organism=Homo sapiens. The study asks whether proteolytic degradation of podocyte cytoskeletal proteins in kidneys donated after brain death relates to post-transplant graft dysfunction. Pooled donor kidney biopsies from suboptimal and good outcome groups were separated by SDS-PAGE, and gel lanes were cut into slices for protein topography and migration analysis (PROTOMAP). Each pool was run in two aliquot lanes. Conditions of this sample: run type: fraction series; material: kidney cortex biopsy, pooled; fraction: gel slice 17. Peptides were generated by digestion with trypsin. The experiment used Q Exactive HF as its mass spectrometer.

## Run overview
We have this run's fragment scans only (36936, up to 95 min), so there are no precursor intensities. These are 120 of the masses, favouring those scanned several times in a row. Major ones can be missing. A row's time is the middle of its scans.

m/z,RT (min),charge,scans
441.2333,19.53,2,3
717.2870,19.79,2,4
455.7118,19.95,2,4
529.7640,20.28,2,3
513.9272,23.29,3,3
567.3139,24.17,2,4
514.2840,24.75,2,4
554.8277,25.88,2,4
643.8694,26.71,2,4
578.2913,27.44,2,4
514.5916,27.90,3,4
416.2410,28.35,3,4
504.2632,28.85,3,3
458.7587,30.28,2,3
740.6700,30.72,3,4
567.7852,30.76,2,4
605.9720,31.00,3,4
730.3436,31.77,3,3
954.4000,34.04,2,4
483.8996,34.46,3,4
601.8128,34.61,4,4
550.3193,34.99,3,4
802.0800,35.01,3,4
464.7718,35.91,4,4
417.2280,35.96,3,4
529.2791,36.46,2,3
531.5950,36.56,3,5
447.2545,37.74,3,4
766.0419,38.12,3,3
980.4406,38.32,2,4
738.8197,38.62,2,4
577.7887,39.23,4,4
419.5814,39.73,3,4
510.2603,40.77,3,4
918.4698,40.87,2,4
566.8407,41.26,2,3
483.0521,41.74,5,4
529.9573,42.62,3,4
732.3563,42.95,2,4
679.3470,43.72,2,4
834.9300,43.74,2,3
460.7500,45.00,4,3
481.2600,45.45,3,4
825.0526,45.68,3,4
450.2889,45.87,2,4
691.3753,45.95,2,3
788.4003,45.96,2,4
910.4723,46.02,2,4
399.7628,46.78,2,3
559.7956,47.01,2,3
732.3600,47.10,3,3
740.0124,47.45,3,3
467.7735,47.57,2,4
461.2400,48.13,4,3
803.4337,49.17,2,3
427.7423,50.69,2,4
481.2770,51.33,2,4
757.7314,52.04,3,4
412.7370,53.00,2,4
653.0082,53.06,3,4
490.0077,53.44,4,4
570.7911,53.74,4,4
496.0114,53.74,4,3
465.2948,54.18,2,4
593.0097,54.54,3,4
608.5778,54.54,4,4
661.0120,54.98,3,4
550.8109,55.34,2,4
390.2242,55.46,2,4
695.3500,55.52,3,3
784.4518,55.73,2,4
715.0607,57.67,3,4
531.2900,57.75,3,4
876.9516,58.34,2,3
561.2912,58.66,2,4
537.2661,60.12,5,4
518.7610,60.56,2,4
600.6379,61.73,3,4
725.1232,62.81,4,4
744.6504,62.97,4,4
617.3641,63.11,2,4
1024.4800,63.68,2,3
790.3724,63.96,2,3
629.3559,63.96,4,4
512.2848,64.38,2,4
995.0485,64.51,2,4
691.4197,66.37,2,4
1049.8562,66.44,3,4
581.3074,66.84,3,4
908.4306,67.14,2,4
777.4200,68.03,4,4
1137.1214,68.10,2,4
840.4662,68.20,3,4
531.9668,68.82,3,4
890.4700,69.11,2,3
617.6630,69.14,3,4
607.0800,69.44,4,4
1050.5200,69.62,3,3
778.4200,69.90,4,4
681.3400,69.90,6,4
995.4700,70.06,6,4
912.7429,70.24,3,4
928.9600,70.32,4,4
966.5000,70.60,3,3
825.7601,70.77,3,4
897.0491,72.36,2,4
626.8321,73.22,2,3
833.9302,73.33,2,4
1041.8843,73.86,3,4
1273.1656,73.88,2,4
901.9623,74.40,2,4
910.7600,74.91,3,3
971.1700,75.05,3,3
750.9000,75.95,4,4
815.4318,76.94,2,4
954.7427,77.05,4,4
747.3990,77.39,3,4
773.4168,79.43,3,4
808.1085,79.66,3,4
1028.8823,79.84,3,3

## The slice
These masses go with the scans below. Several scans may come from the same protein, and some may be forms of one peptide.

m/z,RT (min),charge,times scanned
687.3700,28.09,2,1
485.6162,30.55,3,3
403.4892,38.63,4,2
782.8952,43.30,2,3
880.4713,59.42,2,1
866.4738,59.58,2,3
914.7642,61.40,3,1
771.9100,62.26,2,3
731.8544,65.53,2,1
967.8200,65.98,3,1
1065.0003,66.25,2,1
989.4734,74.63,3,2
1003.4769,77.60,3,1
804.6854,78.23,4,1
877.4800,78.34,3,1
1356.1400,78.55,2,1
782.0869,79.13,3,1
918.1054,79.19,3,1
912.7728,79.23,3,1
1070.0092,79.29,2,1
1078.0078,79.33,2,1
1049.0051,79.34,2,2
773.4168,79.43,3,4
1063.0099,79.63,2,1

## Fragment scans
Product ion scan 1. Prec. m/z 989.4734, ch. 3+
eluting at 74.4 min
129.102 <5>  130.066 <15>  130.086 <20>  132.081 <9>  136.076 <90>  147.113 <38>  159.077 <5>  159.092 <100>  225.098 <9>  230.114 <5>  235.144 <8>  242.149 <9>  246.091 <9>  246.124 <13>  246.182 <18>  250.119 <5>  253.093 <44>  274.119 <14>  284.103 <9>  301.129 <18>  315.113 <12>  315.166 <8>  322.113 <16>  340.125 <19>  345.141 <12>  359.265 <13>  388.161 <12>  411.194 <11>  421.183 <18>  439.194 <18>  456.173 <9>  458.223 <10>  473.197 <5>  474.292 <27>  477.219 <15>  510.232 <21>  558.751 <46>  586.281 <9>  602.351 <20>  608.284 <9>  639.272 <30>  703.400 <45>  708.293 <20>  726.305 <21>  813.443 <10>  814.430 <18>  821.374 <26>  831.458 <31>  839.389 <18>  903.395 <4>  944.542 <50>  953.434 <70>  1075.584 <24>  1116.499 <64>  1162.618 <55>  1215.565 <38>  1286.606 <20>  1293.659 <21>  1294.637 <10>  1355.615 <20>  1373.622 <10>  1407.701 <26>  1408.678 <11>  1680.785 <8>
Matches:
1. DHSVAESLNYVASWNMSMLQTQDLVK | 0.99
From: Delta(3,5)-Delta(2,4)-dienoyl-CoA isomerase, mitochondrial (ECH1, Q13011)
Assignments: 129.102 = y1-H2O, 130.086 = y1-NH3, 136.076 = imm(Y), 147.113 = y1, 159.077 = internal AS, 159.092 = imm(W), 225.098 = a2, 230.114 = internal QT, 242.149 = internal LQ, 246.091 = internal NM, 246.124 = internal SW-CO, 246.182 = y2, 253.093 = b2, 274.119 = internal SW, 301.129 = internal WN, 315.166 = internal SLN, 322.113 = b3-H2O, 340.125 = b3, 345.141 = internal TQD, 359.265 = y3, 388.161 = internal SWN, 411.194 = b8-H2O++, 421.183 = b4-H2O, 439.194 = b4, 458.223 = internal TQDL, 473.197 = internal QTQD, 474.292 = y4, 477.219 = b9++, 510.232 = b5, 558.751 = b10++, 602.351 = y5, 608.284 = b11++, 639.272 = b6, 703.400 = y6, 708.293 = b7-H2O, 726.305 = b7, 813.443 = y7-H2O, 814.430 = y7-NH3, 821.374 = b8-H2O, 831.458 = y7, 839.389 = b8, 944.542 = y8, 953.434 = b9, 1075.584 = y9, 1116.499 = b10, 1162.618 = y10, 1215.565 = b11, 1286.606 = b12, 1293.659 = y11, 1355.615 = b13-H2O, 1373.622 = b13, 1407.701 = y12

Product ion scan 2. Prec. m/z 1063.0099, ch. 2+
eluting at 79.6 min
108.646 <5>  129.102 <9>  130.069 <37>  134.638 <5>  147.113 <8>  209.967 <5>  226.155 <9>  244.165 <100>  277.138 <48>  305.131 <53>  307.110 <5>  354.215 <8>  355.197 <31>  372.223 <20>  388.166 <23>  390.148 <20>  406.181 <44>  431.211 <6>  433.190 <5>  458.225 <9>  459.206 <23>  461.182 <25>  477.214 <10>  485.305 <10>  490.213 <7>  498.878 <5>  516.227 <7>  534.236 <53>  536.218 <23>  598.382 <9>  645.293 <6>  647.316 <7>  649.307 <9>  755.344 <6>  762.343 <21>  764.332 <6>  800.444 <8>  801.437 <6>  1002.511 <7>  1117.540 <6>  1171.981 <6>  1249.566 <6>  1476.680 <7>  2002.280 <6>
Matches:
1. (fo)-MFTAGIDLMDMASDILQPK | 0.80
From: Delta(3,5)-Delta(2,4)-dienoyl-CoA isomerase, mitochondrial (ECH1, Q13011), if the peptide is right
Assignments: 129.102 = y1-H2O, 147.113 = y1, 226.155 = y2-H2O, 244.165 = y2, 307.110 = b2, 354.215 = y3-H2O, 355.197 = y3-NH3, 372.223 = y3, 390.148 = b3-H2O, 461.182 = b4-H2O, 485.305 = y4, 536.218 = b5, 598.382 = y5, 649.307 = b6, 764.332 = b7, 800.444 = y7, 1002.511 = y9, 1117.540 = y10, 1476.680 = y13

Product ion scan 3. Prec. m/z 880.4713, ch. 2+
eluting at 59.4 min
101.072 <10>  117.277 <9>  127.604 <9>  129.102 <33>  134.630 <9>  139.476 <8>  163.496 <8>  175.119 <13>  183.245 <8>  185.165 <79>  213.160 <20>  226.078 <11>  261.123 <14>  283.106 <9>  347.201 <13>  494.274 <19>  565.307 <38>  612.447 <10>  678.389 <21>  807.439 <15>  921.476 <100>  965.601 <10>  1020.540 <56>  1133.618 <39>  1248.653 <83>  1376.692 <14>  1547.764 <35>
Matches:
1. VIGNQS(fo)LVNELAFTAR | 0.90
From: Delta(3,5)-Delta(2,4)-dienoyl-CoA isomerase, mitochondrial (ECH1, Q13011)
Assignments: 101.072 = imm(Q), 175.119 = y1, 185.165 = a2, 213.160 = b2, 347.201 = y3, 494.274 = y4, 565.307 = y5, 678.389 = y6, 807.439 = y7, 921.476 = y8, 1020.540 = y9, 1133.618 = y10, 1248.653 = y11, 1376.692 = y12, 1547.764 = y14

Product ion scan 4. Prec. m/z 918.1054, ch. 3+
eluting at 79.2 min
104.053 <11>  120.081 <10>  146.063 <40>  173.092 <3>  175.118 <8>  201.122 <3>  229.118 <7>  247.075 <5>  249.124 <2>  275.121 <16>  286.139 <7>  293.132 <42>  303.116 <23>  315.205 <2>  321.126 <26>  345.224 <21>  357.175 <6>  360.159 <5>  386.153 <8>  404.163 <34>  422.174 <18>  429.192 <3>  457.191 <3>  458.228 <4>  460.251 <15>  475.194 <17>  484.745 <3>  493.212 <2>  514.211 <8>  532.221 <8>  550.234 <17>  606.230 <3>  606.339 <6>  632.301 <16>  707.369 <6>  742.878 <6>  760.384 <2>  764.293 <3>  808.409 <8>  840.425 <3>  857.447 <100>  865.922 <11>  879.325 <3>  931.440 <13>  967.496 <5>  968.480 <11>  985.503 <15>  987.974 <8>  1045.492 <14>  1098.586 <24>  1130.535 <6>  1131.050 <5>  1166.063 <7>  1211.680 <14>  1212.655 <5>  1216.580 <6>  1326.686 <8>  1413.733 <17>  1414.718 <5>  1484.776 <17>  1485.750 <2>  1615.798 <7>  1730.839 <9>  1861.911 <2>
Matches:
1. (+26)-M(ox)FTAGIDLMDMASDILQPKGDDVAR | 0.85
From: Delta(3,5)-Delta(2,4)-dienoyl-CoA isomerase, mitochondrial (ECH1, Q13011)
Assignments: 104.053 = imm(M), 120.081 = imm(F), 146.063 = a1, 173.092 = internal TA, 175.118 = y1, 201.122 = internal ID-CO, 229.118 = internal ID, 247.075 = internal MD, 249.124 = internal FT, 286.139 = internal GID, 293.132 = a2, 303.116 = b2-H2O, 321.126 = b2, 345.224 = y3, 357.175 = internal AGID, 360.159 = internal DLM, 404.163 = b3-H2O, 422.174 = b3, 460.251 = y4, 475.194 = b4-H2O, 484.745 = y9-NH3++, 493.212 = b4, 532.221 = b5-H2O, 550.234 = b5, 606.339 = y11++, 632.301 = y6, 707.369 = y13++, 742.878 = y14++, 760.384 = y7, 808.409 = y15++, 840.425 = y8-NH3, 857.447 = y8, 865.922 = y16++, 931.440 = y17++, 967.496 = y9-H2O, 968.480 = y9-NH3, 985.503 = y9, 987.974 = y18++, 1045.492 = y19++, 1098.586 = y10, 1130.535 = y21++, 1166.063 = y22++, 1211.680 = y11, 1216.580 = y23++, 1326.686 = y12, 1413.733 = y13, 1484.776 = y14, 1615.798 = y15, 1730.839 = y16

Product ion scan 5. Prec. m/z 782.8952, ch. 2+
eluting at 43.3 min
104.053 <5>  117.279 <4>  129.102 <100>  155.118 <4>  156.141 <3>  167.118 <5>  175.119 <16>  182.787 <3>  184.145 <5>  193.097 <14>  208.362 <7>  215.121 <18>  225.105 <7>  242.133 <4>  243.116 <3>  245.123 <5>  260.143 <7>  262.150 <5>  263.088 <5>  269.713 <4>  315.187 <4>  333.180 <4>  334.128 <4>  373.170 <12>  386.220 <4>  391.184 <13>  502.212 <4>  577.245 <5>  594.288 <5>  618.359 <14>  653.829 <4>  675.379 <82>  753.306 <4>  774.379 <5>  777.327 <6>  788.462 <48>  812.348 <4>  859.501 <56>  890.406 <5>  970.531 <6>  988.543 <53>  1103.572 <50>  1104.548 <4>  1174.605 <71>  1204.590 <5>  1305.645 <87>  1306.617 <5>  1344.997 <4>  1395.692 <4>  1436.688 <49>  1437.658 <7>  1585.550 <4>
Matches:
1. KMMADEALGSGLVSR | 0.99
From: Delta(3,5)-Delta(2,4)-dienoyl-CoA isomerase, mitochondrial (ECH1, Q13011)
Assignments: 104.053 = imm(M), 175.119 = y1, 242.133 = b2-H2O, 243.116 = b2-NH3, 245.123 = y2-NH3, 260.143 = b2, 262.150 = y2, 263.088 = internal MM, 334.128 = internal MMA, 373.170 = b3-H2O, 386.220 = y8-NH3++, 391.184 = b3, 577.245 = b5, 618.359 = y6, 675.379 = y7, 774.379 = p-NH3++, 777.327 = b7, 788.462 = y8, 859.501 = y9, 890.406 = b8, 970.531 = y10-H2O, 988.543 = y10, 1103.572 = y11, 1174.605 = y12, 1305.645 = y13, 1436.688 = y14

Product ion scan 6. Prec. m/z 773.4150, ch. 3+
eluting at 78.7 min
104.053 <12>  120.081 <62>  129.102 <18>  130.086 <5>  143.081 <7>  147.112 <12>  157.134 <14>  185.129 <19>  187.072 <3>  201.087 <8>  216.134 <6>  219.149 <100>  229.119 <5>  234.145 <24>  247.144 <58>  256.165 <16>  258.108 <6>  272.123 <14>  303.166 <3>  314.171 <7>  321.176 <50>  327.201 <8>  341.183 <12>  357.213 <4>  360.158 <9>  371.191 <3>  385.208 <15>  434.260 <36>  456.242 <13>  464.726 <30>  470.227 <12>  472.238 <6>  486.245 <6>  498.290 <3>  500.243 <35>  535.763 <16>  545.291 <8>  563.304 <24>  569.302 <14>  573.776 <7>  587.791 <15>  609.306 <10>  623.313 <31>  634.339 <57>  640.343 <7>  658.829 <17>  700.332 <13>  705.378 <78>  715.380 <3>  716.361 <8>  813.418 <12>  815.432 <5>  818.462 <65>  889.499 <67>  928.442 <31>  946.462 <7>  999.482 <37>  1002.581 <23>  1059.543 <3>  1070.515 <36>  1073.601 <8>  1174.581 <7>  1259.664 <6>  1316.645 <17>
Matches:
1. VFPDKEVMLDAALALAAEISSK | 0.99
From: Delta(3,5)-Delta(2,4)-dienoyl-CoA isomerase, mitochondrial (ECH1, Q13011)
Assignments: 104.053 = imm(M), 120.081 = imm(F), 129.102 = y1-H2O, 130.086 = y1-NH3, 143.081 = internal AA, 147.112 = y1, 157.134 = internal AL-CO, 185.129 = internal AL, 187.072 = internal DA, 201.087 = internal AE, 216.134 = y2-H2O, 219.149 = a2, 229.119 = internal EV, 234.145 = y2, 247.144 = b2, 256.165 = internal AAL, 258.108 = internal DAA, 272.123 = internal AAE, 303.166 = y3-H2O, 314.171 = internal AEI, 321.176 = y3, 327.201 = internal AALA, 341.183 = internal PDK, 357.213 = internal KEV, 360.158 = internal FPD, 371.191 = internal LDAA, 385.208 = internal LAAE, 434.260 = y4, 470.227 = internal PDKE, 472.238 = internal DKEV, 545.291 = y5-H2O, 563.304 = y5, 569.302 = b5-H2O, 587.791 = b10++, 623.313 = b11++, 634.339 = y6, 658.829 = b12++, 700.332 = internal PDKEVM, 705.378 = y7, 715.380 = b13++, 716.361 = b6, 815.432 = b7, 818.462 = y8, 889.499 = y9, 946.462 = b8, 1002.581 = y10, 1059.543 = b9, 1174.581 = b10, 1316.645 = b12

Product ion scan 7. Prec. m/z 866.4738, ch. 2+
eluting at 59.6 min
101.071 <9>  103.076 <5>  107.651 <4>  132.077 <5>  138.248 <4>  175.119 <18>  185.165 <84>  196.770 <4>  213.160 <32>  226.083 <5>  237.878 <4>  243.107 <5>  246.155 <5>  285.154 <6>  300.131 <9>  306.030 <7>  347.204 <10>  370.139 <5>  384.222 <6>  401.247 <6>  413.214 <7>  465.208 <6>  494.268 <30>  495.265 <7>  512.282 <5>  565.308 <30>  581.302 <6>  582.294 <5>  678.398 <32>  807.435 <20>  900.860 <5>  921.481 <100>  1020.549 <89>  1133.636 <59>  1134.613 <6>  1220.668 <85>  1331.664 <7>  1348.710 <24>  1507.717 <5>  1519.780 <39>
Relative to scan 3, the neutral mass is about 28.00 Da lighter. Recurring here: that scan's y3, y4, y5, y6, y7, y8, y9 and y10. Moved by the same mass: that scan's y11 to 1220.668, y12 to 1348.710, y14 to 1519.780.
Matches:
1. VIGNQSLVNELAFTAR | 0.99
From: Delta(3,5)-Delta(2,4)-dienoyl-CoA isomerase, mitochondrial (ECH1, Q13011)
Assignments: 101.071 = imm(Q), 175.119 = y1, 185.165 = a2, 213.160 = b2, 243.107 = internal NQ, 246.155 = y2, 285.154 = internal IGN, 300.131 = internal GNQ, 347.204 = y3, 384.222 = b4, 413.214 = internal IGNQ, 494.268 = y4, 495.265 = b5-NH3, 512.282 = b5, 565.308 = y5, 581.302 = b6-H2O, 582.294 = b6-NH3, 678.398 = y6, 807.435 = y7, 921.481 = y8, 1020.549 = y9, 1133.636 = y10, 1220.668 = y11, 1348.710 = y12, 1519.780 = y14

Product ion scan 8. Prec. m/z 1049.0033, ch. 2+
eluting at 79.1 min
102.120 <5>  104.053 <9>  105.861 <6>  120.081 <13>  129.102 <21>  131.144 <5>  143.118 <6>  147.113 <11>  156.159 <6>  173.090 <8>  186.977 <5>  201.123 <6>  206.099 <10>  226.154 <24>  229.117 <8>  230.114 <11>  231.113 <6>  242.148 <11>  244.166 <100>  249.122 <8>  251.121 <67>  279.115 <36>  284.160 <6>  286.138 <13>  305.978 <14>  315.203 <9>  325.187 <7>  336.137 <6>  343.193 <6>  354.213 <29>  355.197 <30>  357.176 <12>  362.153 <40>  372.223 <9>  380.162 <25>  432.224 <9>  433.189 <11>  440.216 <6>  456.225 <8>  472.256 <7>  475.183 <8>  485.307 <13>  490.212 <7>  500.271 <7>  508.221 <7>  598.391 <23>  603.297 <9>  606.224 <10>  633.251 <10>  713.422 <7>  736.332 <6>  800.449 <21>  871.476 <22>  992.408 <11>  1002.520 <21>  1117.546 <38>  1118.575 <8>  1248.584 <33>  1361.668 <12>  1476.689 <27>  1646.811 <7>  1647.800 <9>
Matches:
1. MFTAGIDLMDMASDILQPK | 0.99
From: Delta(3,5)-Delta(2,4)-dienoyl-CoA isomerase, mitochondrial (ECH1, Q13011)
Assignments: 104.053 = imm(M), 120.081 = imm(F), 129.102 = y1-H2O, 147.113 = y1, 173.090 = internal TA, 201.123 = internal ID-CO, 226.154 = y2-H2O, 229.117 = internal ID, 230.114 = internal TAG, 231.113 = internal FT-H2O, 242.148 = internal LQ, 244.166 = y2, 249.122 = internal FT, 251.121 = a2, 279.115 = b2, 286.138 = internal GID, 354.213 = y3-H2O, 355.197 = y3-NH3, 357.176 = internal AGID, 362.153 = b3-H2O, 372.223 = y3, 380.162 = b3, 433.189 = b4-H2O, 475.183 = internal DLMD, 485.307 = y4, 490.212 = b5-H2O, 508.221 = b5, 598.391 = y5, 603.297 = b6-H2O, 713.422 = y6, 736.332 = b7, 800.449 = y7, 871.476 = y8, 1002.520 = y9, 1117.546 = y10, 1248.584 = y11, 1361.668 = y12, 1476.689 = y13, 1646.811 = y15

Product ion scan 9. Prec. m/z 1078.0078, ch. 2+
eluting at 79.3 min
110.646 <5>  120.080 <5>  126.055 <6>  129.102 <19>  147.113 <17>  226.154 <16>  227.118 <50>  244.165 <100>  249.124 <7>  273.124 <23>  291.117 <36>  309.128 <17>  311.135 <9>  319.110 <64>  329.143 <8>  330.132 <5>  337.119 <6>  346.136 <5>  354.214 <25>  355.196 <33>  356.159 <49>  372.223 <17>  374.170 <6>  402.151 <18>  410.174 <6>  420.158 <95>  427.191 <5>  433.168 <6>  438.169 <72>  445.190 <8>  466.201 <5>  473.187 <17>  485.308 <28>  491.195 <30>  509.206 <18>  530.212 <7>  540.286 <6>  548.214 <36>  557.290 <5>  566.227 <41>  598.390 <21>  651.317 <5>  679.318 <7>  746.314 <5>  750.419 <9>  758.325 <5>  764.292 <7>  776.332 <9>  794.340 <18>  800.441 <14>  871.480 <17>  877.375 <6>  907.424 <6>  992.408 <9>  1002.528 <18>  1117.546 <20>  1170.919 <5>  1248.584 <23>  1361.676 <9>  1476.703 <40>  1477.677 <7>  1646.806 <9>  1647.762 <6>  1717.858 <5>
Against scan 8, the neutral mass is about 58.01 Da heavier. Shared peaks include scan 8's y7, y8, y9, y10, y11, y12, y13 and y15. Shifted by that mass: that scan's b2 to 337.119, b3 to 438.169, b5 to 566.227, b7 to 794.340.
Matches:
1. (ac)-M(ox)FTAGIDLMDMASDILQPK | 0.85
From: Delta(3,5)-Delta(2,4)-dienoyl-CoA isomerase, mitochondrial (ECH1, Q13011)
Assignments: 120.080 = imm(F), 129.102 = y1-H2O, 147.113 = y1, 226.154 = y2-H2O, 244.165 = y2, 249.124 = internal FT, 273.124 = b2-CH4SO, 309.128 = a2, 319.110 = b2-H2O, 337.119 = b2, 354.214 = y3-H2O, 355.196 = y3-NH3, 372.223 = y3, 374.170 = b3-CH4SO, 410.174 = a3, 420.158 = b3-H2O, 438.169 = b3, 485.308 = y4, 491.195 = b4-H2O, 509.206 = b4, 548.214 = b5-H2O, 566.227 = b5, 598.390 = y5, 651.317 = a6, 679.318 = b6, 776.332 = b7-H2O, 794.340 = b7, 800.441 = y7, 871.480 = y8, 907.424 = b8, 1002.528 = y9, 1117.546 = y10, 1248.584 = y11, 1361.676 = y12, 1476.703 = y13, 1646.806 = y15, 1717.858 = y16

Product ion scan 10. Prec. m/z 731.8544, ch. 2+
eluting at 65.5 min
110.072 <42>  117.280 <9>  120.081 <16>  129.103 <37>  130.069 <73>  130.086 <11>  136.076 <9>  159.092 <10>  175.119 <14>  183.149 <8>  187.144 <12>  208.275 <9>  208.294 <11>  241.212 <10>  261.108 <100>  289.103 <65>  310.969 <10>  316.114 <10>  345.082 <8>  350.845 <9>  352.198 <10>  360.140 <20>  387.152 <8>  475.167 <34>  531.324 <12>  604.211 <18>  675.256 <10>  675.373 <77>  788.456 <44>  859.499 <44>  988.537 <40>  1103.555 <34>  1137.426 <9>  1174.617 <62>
Against scan 5, the neutral mass is about 102.08 Da lighter. The peaks in common include that scan's y1, y7, y8, y9, y10, y11 and y12. Moved by the same mass: that scan's b3 to 289.103 (b2 here), b5 to 475.167 (b4 here), b7 to 675.256 (b6 here).
Matches:
1. (+26)-MMADEALGSGLVSR | 0.80
From: Delta(3,5)-Delta(2,4)-dienoyl-CoA isomerase, mitochondrial (ECH1, Q13011), if the peptide is right
Assignments: 130.069 = a1, 175.119 = y1, 261.108 = a2, 289.103 = b2, 316.114 = internal ADE, 360.140 = b3, 387.152 = internal ADEA, 475.167 = b4, 531.324 = y5, 604.211 = b5, 675.256 = b6, 675.373 = y7, 788.456 = y8, 859.499 = y9, 988.537 = y10, 1103.555 = y11, 1174.617 = y12

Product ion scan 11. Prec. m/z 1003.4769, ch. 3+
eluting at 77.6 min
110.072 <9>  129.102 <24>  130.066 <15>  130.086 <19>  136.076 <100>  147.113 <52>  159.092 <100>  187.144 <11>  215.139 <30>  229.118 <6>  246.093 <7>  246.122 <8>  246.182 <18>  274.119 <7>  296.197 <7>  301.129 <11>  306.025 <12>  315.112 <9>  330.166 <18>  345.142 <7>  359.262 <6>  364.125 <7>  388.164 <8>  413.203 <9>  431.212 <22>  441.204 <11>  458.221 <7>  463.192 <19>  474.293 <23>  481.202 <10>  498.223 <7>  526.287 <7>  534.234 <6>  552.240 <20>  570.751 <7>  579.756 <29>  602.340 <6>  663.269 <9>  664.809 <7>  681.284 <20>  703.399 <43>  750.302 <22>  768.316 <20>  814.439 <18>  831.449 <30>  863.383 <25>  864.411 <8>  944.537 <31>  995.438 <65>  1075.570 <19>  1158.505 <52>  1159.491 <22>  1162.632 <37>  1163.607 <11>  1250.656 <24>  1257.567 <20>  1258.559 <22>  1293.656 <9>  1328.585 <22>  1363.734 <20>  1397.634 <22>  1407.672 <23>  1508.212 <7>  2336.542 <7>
Compared with scan 1, this peptide measures about 42.01 Da heavier. Recurring here: that scan's y5, y6, y7, y8, y9, y10, y11 and y12. Moved by the same mass: scan 1's b4 to 481.202, b5 to 552.240, b6 to 681.284, b7 to 768.316, b9 to 995.438.
Matches:
1. (ac)-DHSVAESLNYVASWNMSMLQTQDLVK | 0.85
From: Delta(3,5)-Delta(2,4)-dienoyl-CoA isomerase, mitochondrial (ECH1, Q13011)
Assignments: 110.072 = imm(H), 129.102 = y1-H2O, 130.086 = y1-NH3, 136.076 = imm(Y), 147.113 = y1, 159.092 = imm(W), 229.118 = internal DL, 246.093 = internal NM, 246.122 = internal SW-CO, 246.182 = y2, 274.119 = internal SW, 301.129 = internal WN, 330.166 = internal ESL, 345.142 = internal TQD, 359.262 = y3, 364.125 = b3-H2O, 388.164 = internal SWN, 441.204 = b8++, 458.221 = internal TQDL, 463.192 = b4-H2O, 474.293 = y4, 481.202 = b4, 498.223 = b9++, 534.234 = b5-H2O, 552.240 = b5, 570.751 = b10-H2O++, 579.756 = b10++, 602.340 = y5, 663.269 = b6-H2O, 664.809 = b12++, 681.284 = b6, 703.399 = y6, 750.302 = b7-H2O, 768.316 = b7, 814.439 = y7-NH3, 831.449 = y7, 863.383 = b8-H2O, 944.537 = y8, 995.438 = b9, 1075.570 = y9, 1158.505 = b10, 1162.632 = y10, 1257.567 = b11, 1258.559 = b11 13C, 1293.656 = y11, 1397.634 = b13-H2O, 1407.672 = y12

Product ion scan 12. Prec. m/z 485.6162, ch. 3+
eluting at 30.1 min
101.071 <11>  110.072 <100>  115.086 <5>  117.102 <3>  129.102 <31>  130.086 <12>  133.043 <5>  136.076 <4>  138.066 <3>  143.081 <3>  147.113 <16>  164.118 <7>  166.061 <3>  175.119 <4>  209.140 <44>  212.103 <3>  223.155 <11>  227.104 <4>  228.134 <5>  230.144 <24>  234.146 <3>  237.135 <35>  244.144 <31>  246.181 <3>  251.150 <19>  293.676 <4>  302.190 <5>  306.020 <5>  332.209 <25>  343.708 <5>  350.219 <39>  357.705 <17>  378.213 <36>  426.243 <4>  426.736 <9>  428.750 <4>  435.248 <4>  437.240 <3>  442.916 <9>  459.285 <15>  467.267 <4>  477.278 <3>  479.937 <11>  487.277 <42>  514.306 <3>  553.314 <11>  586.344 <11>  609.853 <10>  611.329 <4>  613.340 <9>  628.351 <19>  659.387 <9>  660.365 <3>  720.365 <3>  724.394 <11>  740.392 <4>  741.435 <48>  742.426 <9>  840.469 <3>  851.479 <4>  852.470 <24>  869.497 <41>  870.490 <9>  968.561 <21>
Matches:
1. HVLHVQLNRPNK | 0.99
From: Delta(3,5)-Delta(2,4)-dienoyl-CoA isomerase, mitochondrial (ECH1, Q13011)
Assignments: 101.071 = imm(Q), 110.072 = imm(H), 129.102 = y1-H2O, 130.086 = y1-NH3, 147.113 = y1, 209.140 = a2, 212.103 = internal PN, 223.155 = internal LH-CO, 228.134 = internal VQ, 237.135 = b2, 244.144 = b4++, 251.150 = internal LH, 293.676 = b5++, 332.209 = b3-H2O, 350.219 = b3, 357.705 = b6++, 426.736 = y7-NH3++, 435.248 = y7++, 459.285 = a4, 479.937 = p-NH3+++, 487.277 = b4, 514.306 = y4, 553.314 = y9++, 586.344 = b5, 609.853 = y10++, 611.329 = y5-NH3, 628.351 = y5, 659.387 = y11++, 741.435 = y6, 852.470 = y7-NH3, 869.497 = y7, 968.561 = y8

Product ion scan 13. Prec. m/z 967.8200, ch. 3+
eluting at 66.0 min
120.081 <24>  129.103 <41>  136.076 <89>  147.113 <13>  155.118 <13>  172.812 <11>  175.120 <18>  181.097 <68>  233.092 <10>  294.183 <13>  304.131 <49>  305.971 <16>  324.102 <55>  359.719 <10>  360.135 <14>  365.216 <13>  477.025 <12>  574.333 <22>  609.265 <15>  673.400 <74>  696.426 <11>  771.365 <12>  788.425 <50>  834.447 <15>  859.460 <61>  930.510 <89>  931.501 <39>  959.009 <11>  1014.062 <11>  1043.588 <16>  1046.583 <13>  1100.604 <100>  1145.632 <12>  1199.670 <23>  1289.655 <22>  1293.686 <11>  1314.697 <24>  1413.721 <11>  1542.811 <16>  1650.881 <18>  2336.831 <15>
Matches:
1. YC(cam)AQDAFFQVKEVDVGLAADVGTLQR isolated at M+1 | 0.70
2. YC(cam)AQ(deam)DAFFQVKEVDVGLAADVGTLQR | 0.10
3. YC(cam)AQDAFFQ(deam)VKEVDVGLAADVGTLQR | 0.05
From: Delta(3,5)-Delta(2,4)-dienoyl-CoA isomerase, mitochondrial (ECH1, Q13011)
Assignments (first sequence): 120.081 = imm(F), 136.076 = imm(Y), 175.120 = y1, 324.102 = b2, 360.135 = internal C(cam)AQ, 574.333 = y5, 673.400 = y6, 788.425 = y7, 859.460 = y8, 930.510 = y9, 1014.062 = y19-H2O++, 1043.588 = y10, 1100.604 = y11, 1199.670 = y12, 1314.697 = y13, 1542.811 = y15

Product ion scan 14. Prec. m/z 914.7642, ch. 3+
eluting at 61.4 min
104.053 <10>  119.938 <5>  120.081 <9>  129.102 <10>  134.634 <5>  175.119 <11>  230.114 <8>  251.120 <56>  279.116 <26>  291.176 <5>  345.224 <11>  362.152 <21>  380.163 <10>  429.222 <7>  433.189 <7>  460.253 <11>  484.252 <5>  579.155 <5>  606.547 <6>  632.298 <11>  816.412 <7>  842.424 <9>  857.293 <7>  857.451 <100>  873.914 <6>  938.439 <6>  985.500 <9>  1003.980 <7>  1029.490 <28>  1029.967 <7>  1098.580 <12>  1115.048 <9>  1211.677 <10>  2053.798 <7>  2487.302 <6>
Relative to scan 4, this peptide measures about 10.02 Da lighter. The peaks in common include scan 4's y1, y3, y4, y6, y8, y9, y10 and y11.
Matches:
1. MFTAGIDLM(ox)DM(ox)ASDILQPKGDDVAR | 0.99
From: Delta(3,5)-Delta(2,4)-dienoyl-CoA isomerase, mitochondrial (ECH1, Q13011)
Assignments: 104.053 = imm(M), 120.081 = imm(F), 175.119 = y1, 230.114 = internal TAG, 251.120 = a2, 279.116 = b2, 345.224 = y3, 362.152 = b3-H2O, 380.163 = b3, 429.222 = y8++, 433.189 = b4-H2O, 460.253 = y4, 484.252 = y9-H2O++, 632.298 = y6, 816.412 = y15++, 857.451 = y8, 873.914 = y16++, 938.439 = y17-H2O++, 985.500 = y9, 1003.980 = y18++, 1098.580 = y10, 1211.677 = y11

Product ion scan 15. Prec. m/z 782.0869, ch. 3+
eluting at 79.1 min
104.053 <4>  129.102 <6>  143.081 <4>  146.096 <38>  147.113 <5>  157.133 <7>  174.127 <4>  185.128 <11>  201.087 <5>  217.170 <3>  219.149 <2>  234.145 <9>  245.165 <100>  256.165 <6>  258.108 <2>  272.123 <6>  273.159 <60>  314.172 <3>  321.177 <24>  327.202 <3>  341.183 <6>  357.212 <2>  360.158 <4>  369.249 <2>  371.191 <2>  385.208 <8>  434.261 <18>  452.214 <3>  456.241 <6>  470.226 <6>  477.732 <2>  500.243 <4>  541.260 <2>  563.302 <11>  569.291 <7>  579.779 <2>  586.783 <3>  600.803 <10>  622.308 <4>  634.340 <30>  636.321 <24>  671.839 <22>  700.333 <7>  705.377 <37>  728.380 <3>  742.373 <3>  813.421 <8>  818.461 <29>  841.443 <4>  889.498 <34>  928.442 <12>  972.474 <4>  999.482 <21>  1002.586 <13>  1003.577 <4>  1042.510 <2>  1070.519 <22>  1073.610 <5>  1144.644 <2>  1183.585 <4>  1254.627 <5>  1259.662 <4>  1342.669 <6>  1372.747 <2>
Relative to scan 6, the neutral mass is about 26.02 Da heavier. Recurring here: that scan's y3, y4, y5, y6, y7, y8, y9 and y10. Shifted by that mass, divided by the ion's charge: scan 6's b2 to 273.159, b6 to 742.373, b7 to 841.443, b10++ to 600.803, b11++ to 636.321.
Matches:
1. (+26)-VFPDKEVMLDAALALAAEISSK | 0.80
From: Delta(3,5)-Delta(2,4)-dienoyl-CoA isomerase, mitochondrial (ECH1, Q13011), if the peptide is right
Assignments: 104.053 = imm(M), 129.102 = y1-H2O, 143.081 = internal AA, 147.113 = y1, 157.133 = internal AL-CO, 185.128 = internal AL, 201.087 = internal AE, 234.145 = y2, 245.165 = a2, 256.165 = internal AAL, 258.108 = internal DAA, 272.123 = internal AAE, 273.159 = b2, 314.172 = internal AEI, 321.177 = y3, 327.202 = internal AALA, 341.183 = internal PDK, 357.212 = internal KEV, 360.158 = internal FPD, 369.249 = internal ALAL, 371.191 = internal LDAA, 385.208 = internal LAAE, 434.261 = y4, 470.226 = internal PDKE, 563.302 = y5, 569.291 = internal PDKEV, 600.803 = b10++, 634.340 = y6, 636.321 = b11++, 671.839 = b12++, 700.333 = internal PDKEVM, 705.377 = y7, 728.380 = b13++, 742.373 = b6, 818.461 = y8, 841.443 = b7, 889.498 = y9, 1002.586 = y10, 1073.610 = y11, 1342.669 = b12

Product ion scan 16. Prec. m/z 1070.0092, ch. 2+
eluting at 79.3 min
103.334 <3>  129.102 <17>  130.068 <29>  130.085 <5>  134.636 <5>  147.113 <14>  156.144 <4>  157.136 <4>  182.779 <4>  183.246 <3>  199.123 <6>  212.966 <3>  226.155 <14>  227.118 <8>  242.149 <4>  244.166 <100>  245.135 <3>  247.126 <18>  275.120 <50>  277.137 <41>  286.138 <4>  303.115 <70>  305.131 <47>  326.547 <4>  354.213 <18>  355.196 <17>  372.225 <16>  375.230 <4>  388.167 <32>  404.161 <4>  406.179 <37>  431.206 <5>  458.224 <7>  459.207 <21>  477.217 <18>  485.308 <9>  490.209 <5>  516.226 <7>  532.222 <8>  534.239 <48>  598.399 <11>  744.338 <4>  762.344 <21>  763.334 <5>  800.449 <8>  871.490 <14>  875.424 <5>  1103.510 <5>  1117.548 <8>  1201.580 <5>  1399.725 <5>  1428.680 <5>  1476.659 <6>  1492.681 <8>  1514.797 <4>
Compared with scan 4, this peptide measures about 613.29 Da lighter. Shifted by that mass: scan 4's y10 to 485.308 (y4 here), y11 to 598.399 (y5 here), y13 to 800.449 (y7 here), y14 to 871.490 (y8 here), y16 to 1117.548 (y10 here).
Matches:
1. (+26)-MFTAGIDLM(ox)DMASDILQPK | 0.85
From: Delta(3,5)-Delta(2,4)-dienoyl-CoA isomerase, mitochondrial (ECH1, Q13011)
Assignments: 129.102 = y1-H2O, 130.068 = a1, 130.085 = y1-NH3, 147.113 = y1, 226.155 = y2-H2O, 242.149 = internal LQ, 244.166 = y2, 277.137 = a2, 286.138 = internal GID, 305.131 = b2, 354.213 = y3-H2O, 355.196 = y3-NH3, 372.225 = y3, 388.167 = b3-H2O, 406.179 = b3, 459.207 = b4-H2O, 477.217 = b4, 485.308 = y4, 516.226 = b5-H2O, 534.239 = b5, 598.399 = y5, 744.338 = b7-H2O, 762.344 = b7, 800.449 = y7, 871.490 = y8, 875.424 = b8, 1117.548 = y10, 1492.681 = y13

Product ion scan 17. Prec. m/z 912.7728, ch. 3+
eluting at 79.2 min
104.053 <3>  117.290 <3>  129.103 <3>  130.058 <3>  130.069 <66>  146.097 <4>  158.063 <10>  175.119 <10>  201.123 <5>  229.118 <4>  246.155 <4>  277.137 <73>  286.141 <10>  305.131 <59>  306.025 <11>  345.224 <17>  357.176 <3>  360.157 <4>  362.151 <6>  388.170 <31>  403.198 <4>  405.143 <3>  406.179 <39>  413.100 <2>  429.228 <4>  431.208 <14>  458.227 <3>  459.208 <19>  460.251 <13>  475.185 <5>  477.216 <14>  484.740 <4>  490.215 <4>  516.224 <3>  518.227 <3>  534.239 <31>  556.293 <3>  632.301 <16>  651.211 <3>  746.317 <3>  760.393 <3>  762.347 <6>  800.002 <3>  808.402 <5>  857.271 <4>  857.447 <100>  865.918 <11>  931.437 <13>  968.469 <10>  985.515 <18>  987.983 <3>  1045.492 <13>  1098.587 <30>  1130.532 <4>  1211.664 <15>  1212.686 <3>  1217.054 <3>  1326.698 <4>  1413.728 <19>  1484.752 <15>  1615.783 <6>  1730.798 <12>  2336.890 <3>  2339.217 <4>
Compared with scan 4, the neutral mass is about 16.00 Da lighter. Shared peaks include that scan's y14, y15, y15++, y16++, y17++, y18++, y19++ and y21++. Shifted by that mass: scan 4's b2 to 305.131, b3 to 406.179, b4 to 477.216, b5 to 534.239.
Matches:
1. (+26)-MFTAGIDLMDMASDILQPKGDDVAR | 0.90
From: Delta(3,5)-Delta(2,4)-dienoyl-CoA isomerase, mitochondrial (ECH1, Q13011)
Assignments: 104.053 = imm(M), 130.069 = a1, 158.063 = b1, 175.119 = y1, 201.123 = internal ID-CO, 229.118 = internal ID, 246.155 = y2, 277.137 = a2, 286.141 = internal GID, 305.131 = b2, 345.224 = y3, 357.176 = internal AGID, 360.157 = internal DLM, 388.170 = b3-H2O, 405.143 = internal DMAS, 406.179 = b3, 429.228 = y8++, 459.208 = b4-H2O, 460.251 = y4, 475.185 = internal DLMD, 477.216 = b4, 484.740 = y9-NH3++, 516.224 = b5-H2O, 534.239 = b5, 632.301 = y6, 760.393 = y7, 762.347 = b7, 808.402 = y15++, 857.447 = y8, 865.918 = y16++, 931.437 = y17++, 968.469 = y9-NH3, 985.515 = y9, 987.983 = y18++, 1045.492 = y19++, 1098.587 = y10, 1130.532 = y21++, 1211.664 = y11, 1326.698 = y12, 1413.728 = y13, 1484.752 = y14, 1615.783 = y15

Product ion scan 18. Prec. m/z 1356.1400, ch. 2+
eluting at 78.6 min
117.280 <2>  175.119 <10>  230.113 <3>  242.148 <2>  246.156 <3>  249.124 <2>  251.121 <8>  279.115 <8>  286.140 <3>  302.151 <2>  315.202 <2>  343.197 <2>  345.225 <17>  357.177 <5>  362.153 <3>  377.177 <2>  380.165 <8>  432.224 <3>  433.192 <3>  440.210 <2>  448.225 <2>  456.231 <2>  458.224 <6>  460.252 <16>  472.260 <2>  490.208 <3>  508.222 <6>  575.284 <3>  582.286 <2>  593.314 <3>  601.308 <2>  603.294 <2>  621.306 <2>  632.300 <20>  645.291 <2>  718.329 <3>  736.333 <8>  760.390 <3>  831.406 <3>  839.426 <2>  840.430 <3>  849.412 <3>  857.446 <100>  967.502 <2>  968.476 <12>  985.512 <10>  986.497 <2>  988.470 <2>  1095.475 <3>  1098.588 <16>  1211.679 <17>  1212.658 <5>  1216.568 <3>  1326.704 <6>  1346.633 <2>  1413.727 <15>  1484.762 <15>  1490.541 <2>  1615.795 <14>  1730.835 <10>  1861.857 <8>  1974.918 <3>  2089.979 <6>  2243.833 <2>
Matches:
1. MFTAGIDLMDMASDILQPKGDDVAR isolated at M+1 | 0.99
From: Delta(3,5)-Delta(2,4)-dienoyl-CoA isomerase, mitochondrial (ECH1, Q13011)
Assignments: 175.119 = y1, 230.113 = internal TAG, 242.148 = internal LQ, 246.156 = y2, 249.124 = internal FT, 251.121 = a2, 279.115 = b2, 286.140 = internal GID, 343.197 = internal TAGI, 345.225 = y3, 357.177 = internal AGID, 362.153 = b3-H2O, 380.165 = b3, 433.192 = b4-H2O, 460.252 = y4, 490.208 = b5-H2O, 508.222 = b5, 575.284 = y5, 593.314 = a6, 603.294 = b6-H2O, 621.306 = b6, 632.300 = y6, 718.329 = b7-H2O, 736.333 = b7, 760.390 = y7, 831.406 = b8-H2O, 839.426 = y8-H2O, 840.430 = y8-NH3, 849.412 = b8, 857.446 = y8, 967.502 = y9-H2O, 968.476 = y9-NH3, 985.512 = y9, 1095.475 = b10, 1098.588 = y10, 1211.679 = y11, 1326.704 = y12, 1346.633 = p-H2O++, 1413.727 = y13, 1484.762 = y14, 1615.795 = y15, 1730.835 = y16, 1861.857 = y17, 2089.979 = y19

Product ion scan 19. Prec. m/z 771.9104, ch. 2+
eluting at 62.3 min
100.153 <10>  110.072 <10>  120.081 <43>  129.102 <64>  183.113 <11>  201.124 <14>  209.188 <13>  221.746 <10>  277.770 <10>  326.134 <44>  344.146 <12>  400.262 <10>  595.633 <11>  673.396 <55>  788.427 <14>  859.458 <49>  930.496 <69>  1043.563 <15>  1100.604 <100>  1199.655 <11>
Matches:
1. EVDVGLAADVGTLQR | 0.90
From: Delta(3,5)-Delta(2,4)-dienoyl-CoA isomerase, mitochondrial (ECH1, Q13011)
Assignments: 201.124 = a2, 326.134 = b3-H2O, 344.146 = b3, 673.396 = y6, 788.427 = y7, 859.458 = y8, 930.496 = y9, 1100.604 = y11, 1199.655 = y12

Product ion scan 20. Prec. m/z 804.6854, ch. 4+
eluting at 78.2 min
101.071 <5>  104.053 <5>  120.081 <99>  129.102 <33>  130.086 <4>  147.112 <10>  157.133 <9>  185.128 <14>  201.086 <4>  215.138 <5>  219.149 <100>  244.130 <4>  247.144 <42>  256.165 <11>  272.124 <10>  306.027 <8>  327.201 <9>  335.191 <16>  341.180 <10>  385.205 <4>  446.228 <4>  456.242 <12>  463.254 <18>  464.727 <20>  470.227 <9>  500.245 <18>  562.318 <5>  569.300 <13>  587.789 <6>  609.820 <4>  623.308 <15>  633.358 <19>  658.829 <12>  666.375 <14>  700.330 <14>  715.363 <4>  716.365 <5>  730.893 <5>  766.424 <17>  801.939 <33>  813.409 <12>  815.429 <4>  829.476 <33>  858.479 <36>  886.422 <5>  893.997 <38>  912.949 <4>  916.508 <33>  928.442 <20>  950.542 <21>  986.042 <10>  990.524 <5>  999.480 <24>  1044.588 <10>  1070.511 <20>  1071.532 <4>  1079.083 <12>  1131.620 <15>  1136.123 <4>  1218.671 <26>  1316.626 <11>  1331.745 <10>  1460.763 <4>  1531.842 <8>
Against scan 6, this peptide measures about 897.49 Da heavier. Shared peaks include scan 6's b2, b6, b7, b10++, b11++, b12++, b13++ and y1. Moved by the same mass: scan 6's y2 to 1131.620 (y11 here), y3 to 1218.671 (y12 here), y4 to 1331.745 (y13 here), y6 to 1531.842 (y15 here).
Matches:
1. VFPDKEVMLDAALALAAEISSKSPVAVQSTK | 0.99
From: Delta(3,5)-Delta(2,4)-dienoyl-CoA isomerase, mitochondrial (ECH1, Q13011)
Assignments: 101.071 = imm(Q), 104.053 = imm(M), 120.081 = imm(F), 129.102 = y1-H2O, 130.086 = y1-NH3, 147.112 = y1, 157.133 = internal AL-CO, 185.128 = internal AL, 201.086 = internal AE, 219.149 = a2, 244.130 = internal DK, 247.144 = b2, 256.165 = internal AAL, 272.124 = internal AAE, 327.201 = internal AALA, 335.191 = y3, 341.180 = internal PDK, 385.205 = internal LAAE, 446.228 = y4-NH3, 463.254 = y4, 464.727 = b8-H2O++, 562.318 = y5, 569.300 = b5-H2O, 587.789 = b10++, 623.308 = b11++, 633.358 = y6, 658.829 = b12++, 666.375 = y13++, 700.330 = internal PDKEVM, 715.363 = b13++, 716.365 = b6, 730.893 = y14++, 766.424 = y15++, 801.939 = y16++, 815.429 = b7, 829.476 = y8, 858.479 = y17++, 893.997 = y18++, 916.508 = y9, 928.442 = b8-H2O, 950.542 = y19++, 986.042 = y20++, 990.524 = y29+++, 1044.588 = y10, 1079.083 = y22++, 1131.620 = y11, 1218.671 = y12, 1331.745 = y13, 1531.842 = y15

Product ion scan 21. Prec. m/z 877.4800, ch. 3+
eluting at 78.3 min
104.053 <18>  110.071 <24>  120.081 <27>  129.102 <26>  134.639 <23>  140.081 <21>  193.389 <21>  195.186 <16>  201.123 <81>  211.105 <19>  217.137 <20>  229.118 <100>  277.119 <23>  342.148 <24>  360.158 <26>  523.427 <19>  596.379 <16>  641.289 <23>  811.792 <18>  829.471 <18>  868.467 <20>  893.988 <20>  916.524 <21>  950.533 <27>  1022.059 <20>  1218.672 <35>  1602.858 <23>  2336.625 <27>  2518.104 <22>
Matches:
1. EVMLDAALALAAEISSKSPVAVQSTK isolated at M+1 | 0.90
From: Delta(3,5)-Delta(2,4)-dienoyl-CoA isomerase, mitochondrial (ECH1, Q13011)
Assignments: 104.053 = imm(M), 129.102 = y1-H2O, 201.123 = a2, 211.105 = b2-H2O, 229.118 = b2, 342.148 = b3-H2O, 360.158 = b3, 641.289 = b6-H2O, 829.471 = y8, 893.988 = y18++, 950.533 = y19++, 1218.672 = y12, 1602.858 = y16

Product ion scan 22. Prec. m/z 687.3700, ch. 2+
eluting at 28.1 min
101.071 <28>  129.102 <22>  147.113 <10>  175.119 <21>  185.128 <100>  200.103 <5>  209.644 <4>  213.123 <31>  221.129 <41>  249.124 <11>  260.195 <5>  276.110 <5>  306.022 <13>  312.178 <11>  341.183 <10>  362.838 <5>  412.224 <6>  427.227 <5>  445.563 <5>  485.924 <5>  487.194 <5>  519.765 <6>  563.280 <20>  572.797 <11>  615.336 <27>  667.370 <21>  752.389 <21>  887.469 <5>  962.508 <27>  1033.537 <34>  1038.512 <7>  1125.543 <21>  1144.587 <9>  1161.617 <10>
Matches:
1. (+26)-SVQATTENKELK | 0.30
From: Delta(3,5)-Delta(2,4)-dienoyl-CoA isomerase, mitochondrial (ECH1, Q13011), if the peptide is right
Assignments: 101.071 = imm(Q), 129.102 = y1-H2O, 147.113 = y1, 185.128 = a2, 200.103 = internal QA, 213.123 = b2, 260.195 = y2, 341.183 = b3, 412.224 = b4, 572.797 = y10-NH3++, 962.508 = y8, 1033.537 = y9, 1144.587 = y10-NH3, 1161.617 = y10

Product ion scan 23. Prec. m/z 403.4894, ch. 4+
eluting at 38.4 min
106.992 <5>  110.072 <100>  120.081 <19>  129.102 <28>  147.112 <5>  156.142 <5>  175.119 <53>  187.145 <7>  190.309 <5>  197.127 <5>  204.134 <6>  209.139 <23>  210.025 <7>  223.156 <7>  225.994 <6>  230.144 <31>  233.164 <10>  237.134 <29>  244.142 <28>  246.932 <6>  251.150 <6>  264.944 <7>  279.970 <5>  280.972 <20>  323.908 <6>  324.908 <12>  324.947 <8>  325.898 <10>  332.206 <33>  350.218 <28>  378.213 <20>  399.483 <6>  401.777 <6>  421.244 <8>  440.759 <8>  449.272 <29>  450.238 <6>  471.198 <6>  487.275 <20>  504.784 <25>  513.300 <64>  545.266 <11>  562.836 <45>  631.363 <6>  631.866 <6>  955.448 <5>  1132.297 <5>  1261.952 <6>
Relative to scan 12, this peptide measures about 156.10 Da heavier. The peaks in common include scan 12's b2, b3, b4 and b4++. Moved by the same mass, divided by the ion's charge: that scan's y7++ to 513.300 (y8++ here), y9++ to 631.363 (y10++ here).
Matches:
1. HVLHVQLNRPNKR | 0.99
From: Delta(3,5)-Delta(2,4)-dienoyl-CoA isomerase, mitochondrial (ECH1, Q13011)
Assignments: 110.072 = imm(H), 175.119 = y1, 209.139 = a2, 223.156 = internal LH-CO, 237.134 = b2, 244.142 = b4++, 251.150 = internal LH, 332.206 = b3-H2O, 350.218 = b3, 421.244 = y10+++, 440.759 = y7-NH3++, 449.272 = y7++, 487.275 = b4, 504.784 = y8-NH3++, 513.300 = y8++, 562.836 = y9++, 631.363 = y10++, 631.866 = y10++ 13C

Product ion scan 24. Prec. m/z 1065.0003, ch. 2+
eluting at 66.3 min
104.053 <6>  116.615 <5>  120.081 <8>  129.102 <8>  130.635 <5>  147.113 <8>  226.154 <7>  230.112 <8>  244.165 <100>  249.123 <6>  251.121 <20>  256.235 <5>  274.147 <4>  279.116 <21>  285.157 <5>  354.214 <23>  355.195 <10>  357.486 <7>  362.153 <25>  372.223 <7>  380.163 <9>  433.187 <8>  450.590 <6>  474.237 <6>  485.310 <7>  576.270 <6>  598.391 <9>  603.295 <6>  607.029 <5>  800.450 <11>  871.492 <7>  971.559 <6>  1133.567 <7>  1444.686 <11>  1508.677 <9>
Against scan 16, this peptide measures about 10.02 Da lighter. Recurring here: scan 16's y1, y2, y3, y4, y5, y7 and y8.
Matches:
1. MFTAGIDLM(ox)DM(ox)ASDILQPK | 0.99
From: Delta(3,5)-Delta(2,4)-dienoyl-CoA isomerase, mitochondrial (ECH1, Q13011)
Assignments: 104.053 = imm(M), 120.081 = imm(F), 129.102 = y1-H2O, 147.113 = y1, 226.154 = y2-H2O, 230.112 = internal TAG, 244.165 = y2, 249.123 = internal FT, 251.121 = a2, 279.116 = b2, 354.214 = y3-H2O, 355.195 = y3-NH3, 362.153 = b3-H2O, 372.223 = y3, 380.163 = b3, 433.187 = b4-H2O, 485.310 = y4, 598.391 = y5, 603.295 = b6-H2O, 800.450 = y7, 871.492 = y8, 1508.677 = y13

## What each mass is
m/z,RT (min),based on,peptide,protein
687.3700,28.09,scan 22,(+26)-SVQATTENKELK (only a guess),"ECH1, if the peptide is right"
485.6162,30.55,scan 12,HVLHVQLNRPNK,ECH1
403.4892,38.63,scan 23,HVLHVQLNRPNKR,ECH1
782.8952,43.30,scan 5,KMMADEALGSGLVSR,ECH1
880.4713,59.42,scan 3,VIGNQS(fo)LVNELAFTAR,ECH1
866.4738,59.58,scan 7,VIGNQSLVNELAFTAR,ECH1
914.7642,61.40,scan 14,MFTAGIDLM(ox)DM(ox)ASDILQPKGDDVAR,ECH1
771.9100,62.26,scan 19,EVDVGLAADVGTLQR,ECH1
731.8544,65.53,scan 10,(+26)-MMADEALGSGLVSR (uncertain),"ECH1, if the peptide is right"
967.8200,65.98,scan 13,YC(cam)AQDAFFQVKEVDVGLAADVGTLQR isolated at M+1 (uncertain),ECH1
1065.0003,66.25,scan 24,MFTAGIDLM(ox)DM(ox)ASDILQPK,ECH1
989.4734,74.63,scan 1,DHSVAESLNYVASWNMSMLQTQDLVK,ECH1
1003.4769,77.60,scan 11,(ac)-DHSVAESLNYVASWNMSMLQTQDLVK,ECH1
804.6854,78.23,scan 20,VFPDKEVMLDAALALAAEISSKSPVAVQSTK,ECH1
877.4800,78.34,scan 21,EVMLDAALALAAEISSKSPVAVQSTK isolated at M+1,ECH1
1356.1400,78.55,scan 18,MFTAGIDLMDMASDILQPKGDDVAR isolated at M+1,ECH1
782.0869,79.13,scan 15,(+26)-VFPDKEVMLDAALALAAEISSK (uncertain),"ECH1, if the peptide is right"
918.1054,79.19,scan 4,(+26)-M(ox)FTAGIDLMDMASDILQPKGDDVAR,ECH1
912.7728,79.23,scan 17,(+26)-MFTAGIDLMDMASDILQPKGDDVAR,ECH1
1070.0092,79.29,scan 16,(+26)-MFTAGIDLM(ox)DMASDILQPK,ECH1
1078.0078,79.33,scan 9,(ac)-M(ox)FTAGIDLMDMASDILQPK,ECH1
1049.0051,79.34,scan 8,MFTAGIDLMDMASDILQPK,ECH1
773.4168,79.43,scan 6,VFPDKEVMLDAALALAAEISSK,ECH1
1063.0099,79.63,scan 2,(fo)-MFTAGIDLMDMASDILQPK (uncertain),"ECH1, if the peptide is right"

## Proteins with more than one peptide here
- Scans 1, 3, 4, 5, 6, 7, 8, 9, 11, 12, 13, 14, 16, 17, 18, 19, 20, 21, 23 and 24: 12 peptides of Delta(3,5)-Delta(2,4)-dienoyl-CoA isomerase, mitochondrial (ECH1, Q13011). These scans cover residues 66-78, 113-137, 186-211, 215-276 and 284-309 of its 328 residues. Scans 2, 10, 15 and 22 may belong here too.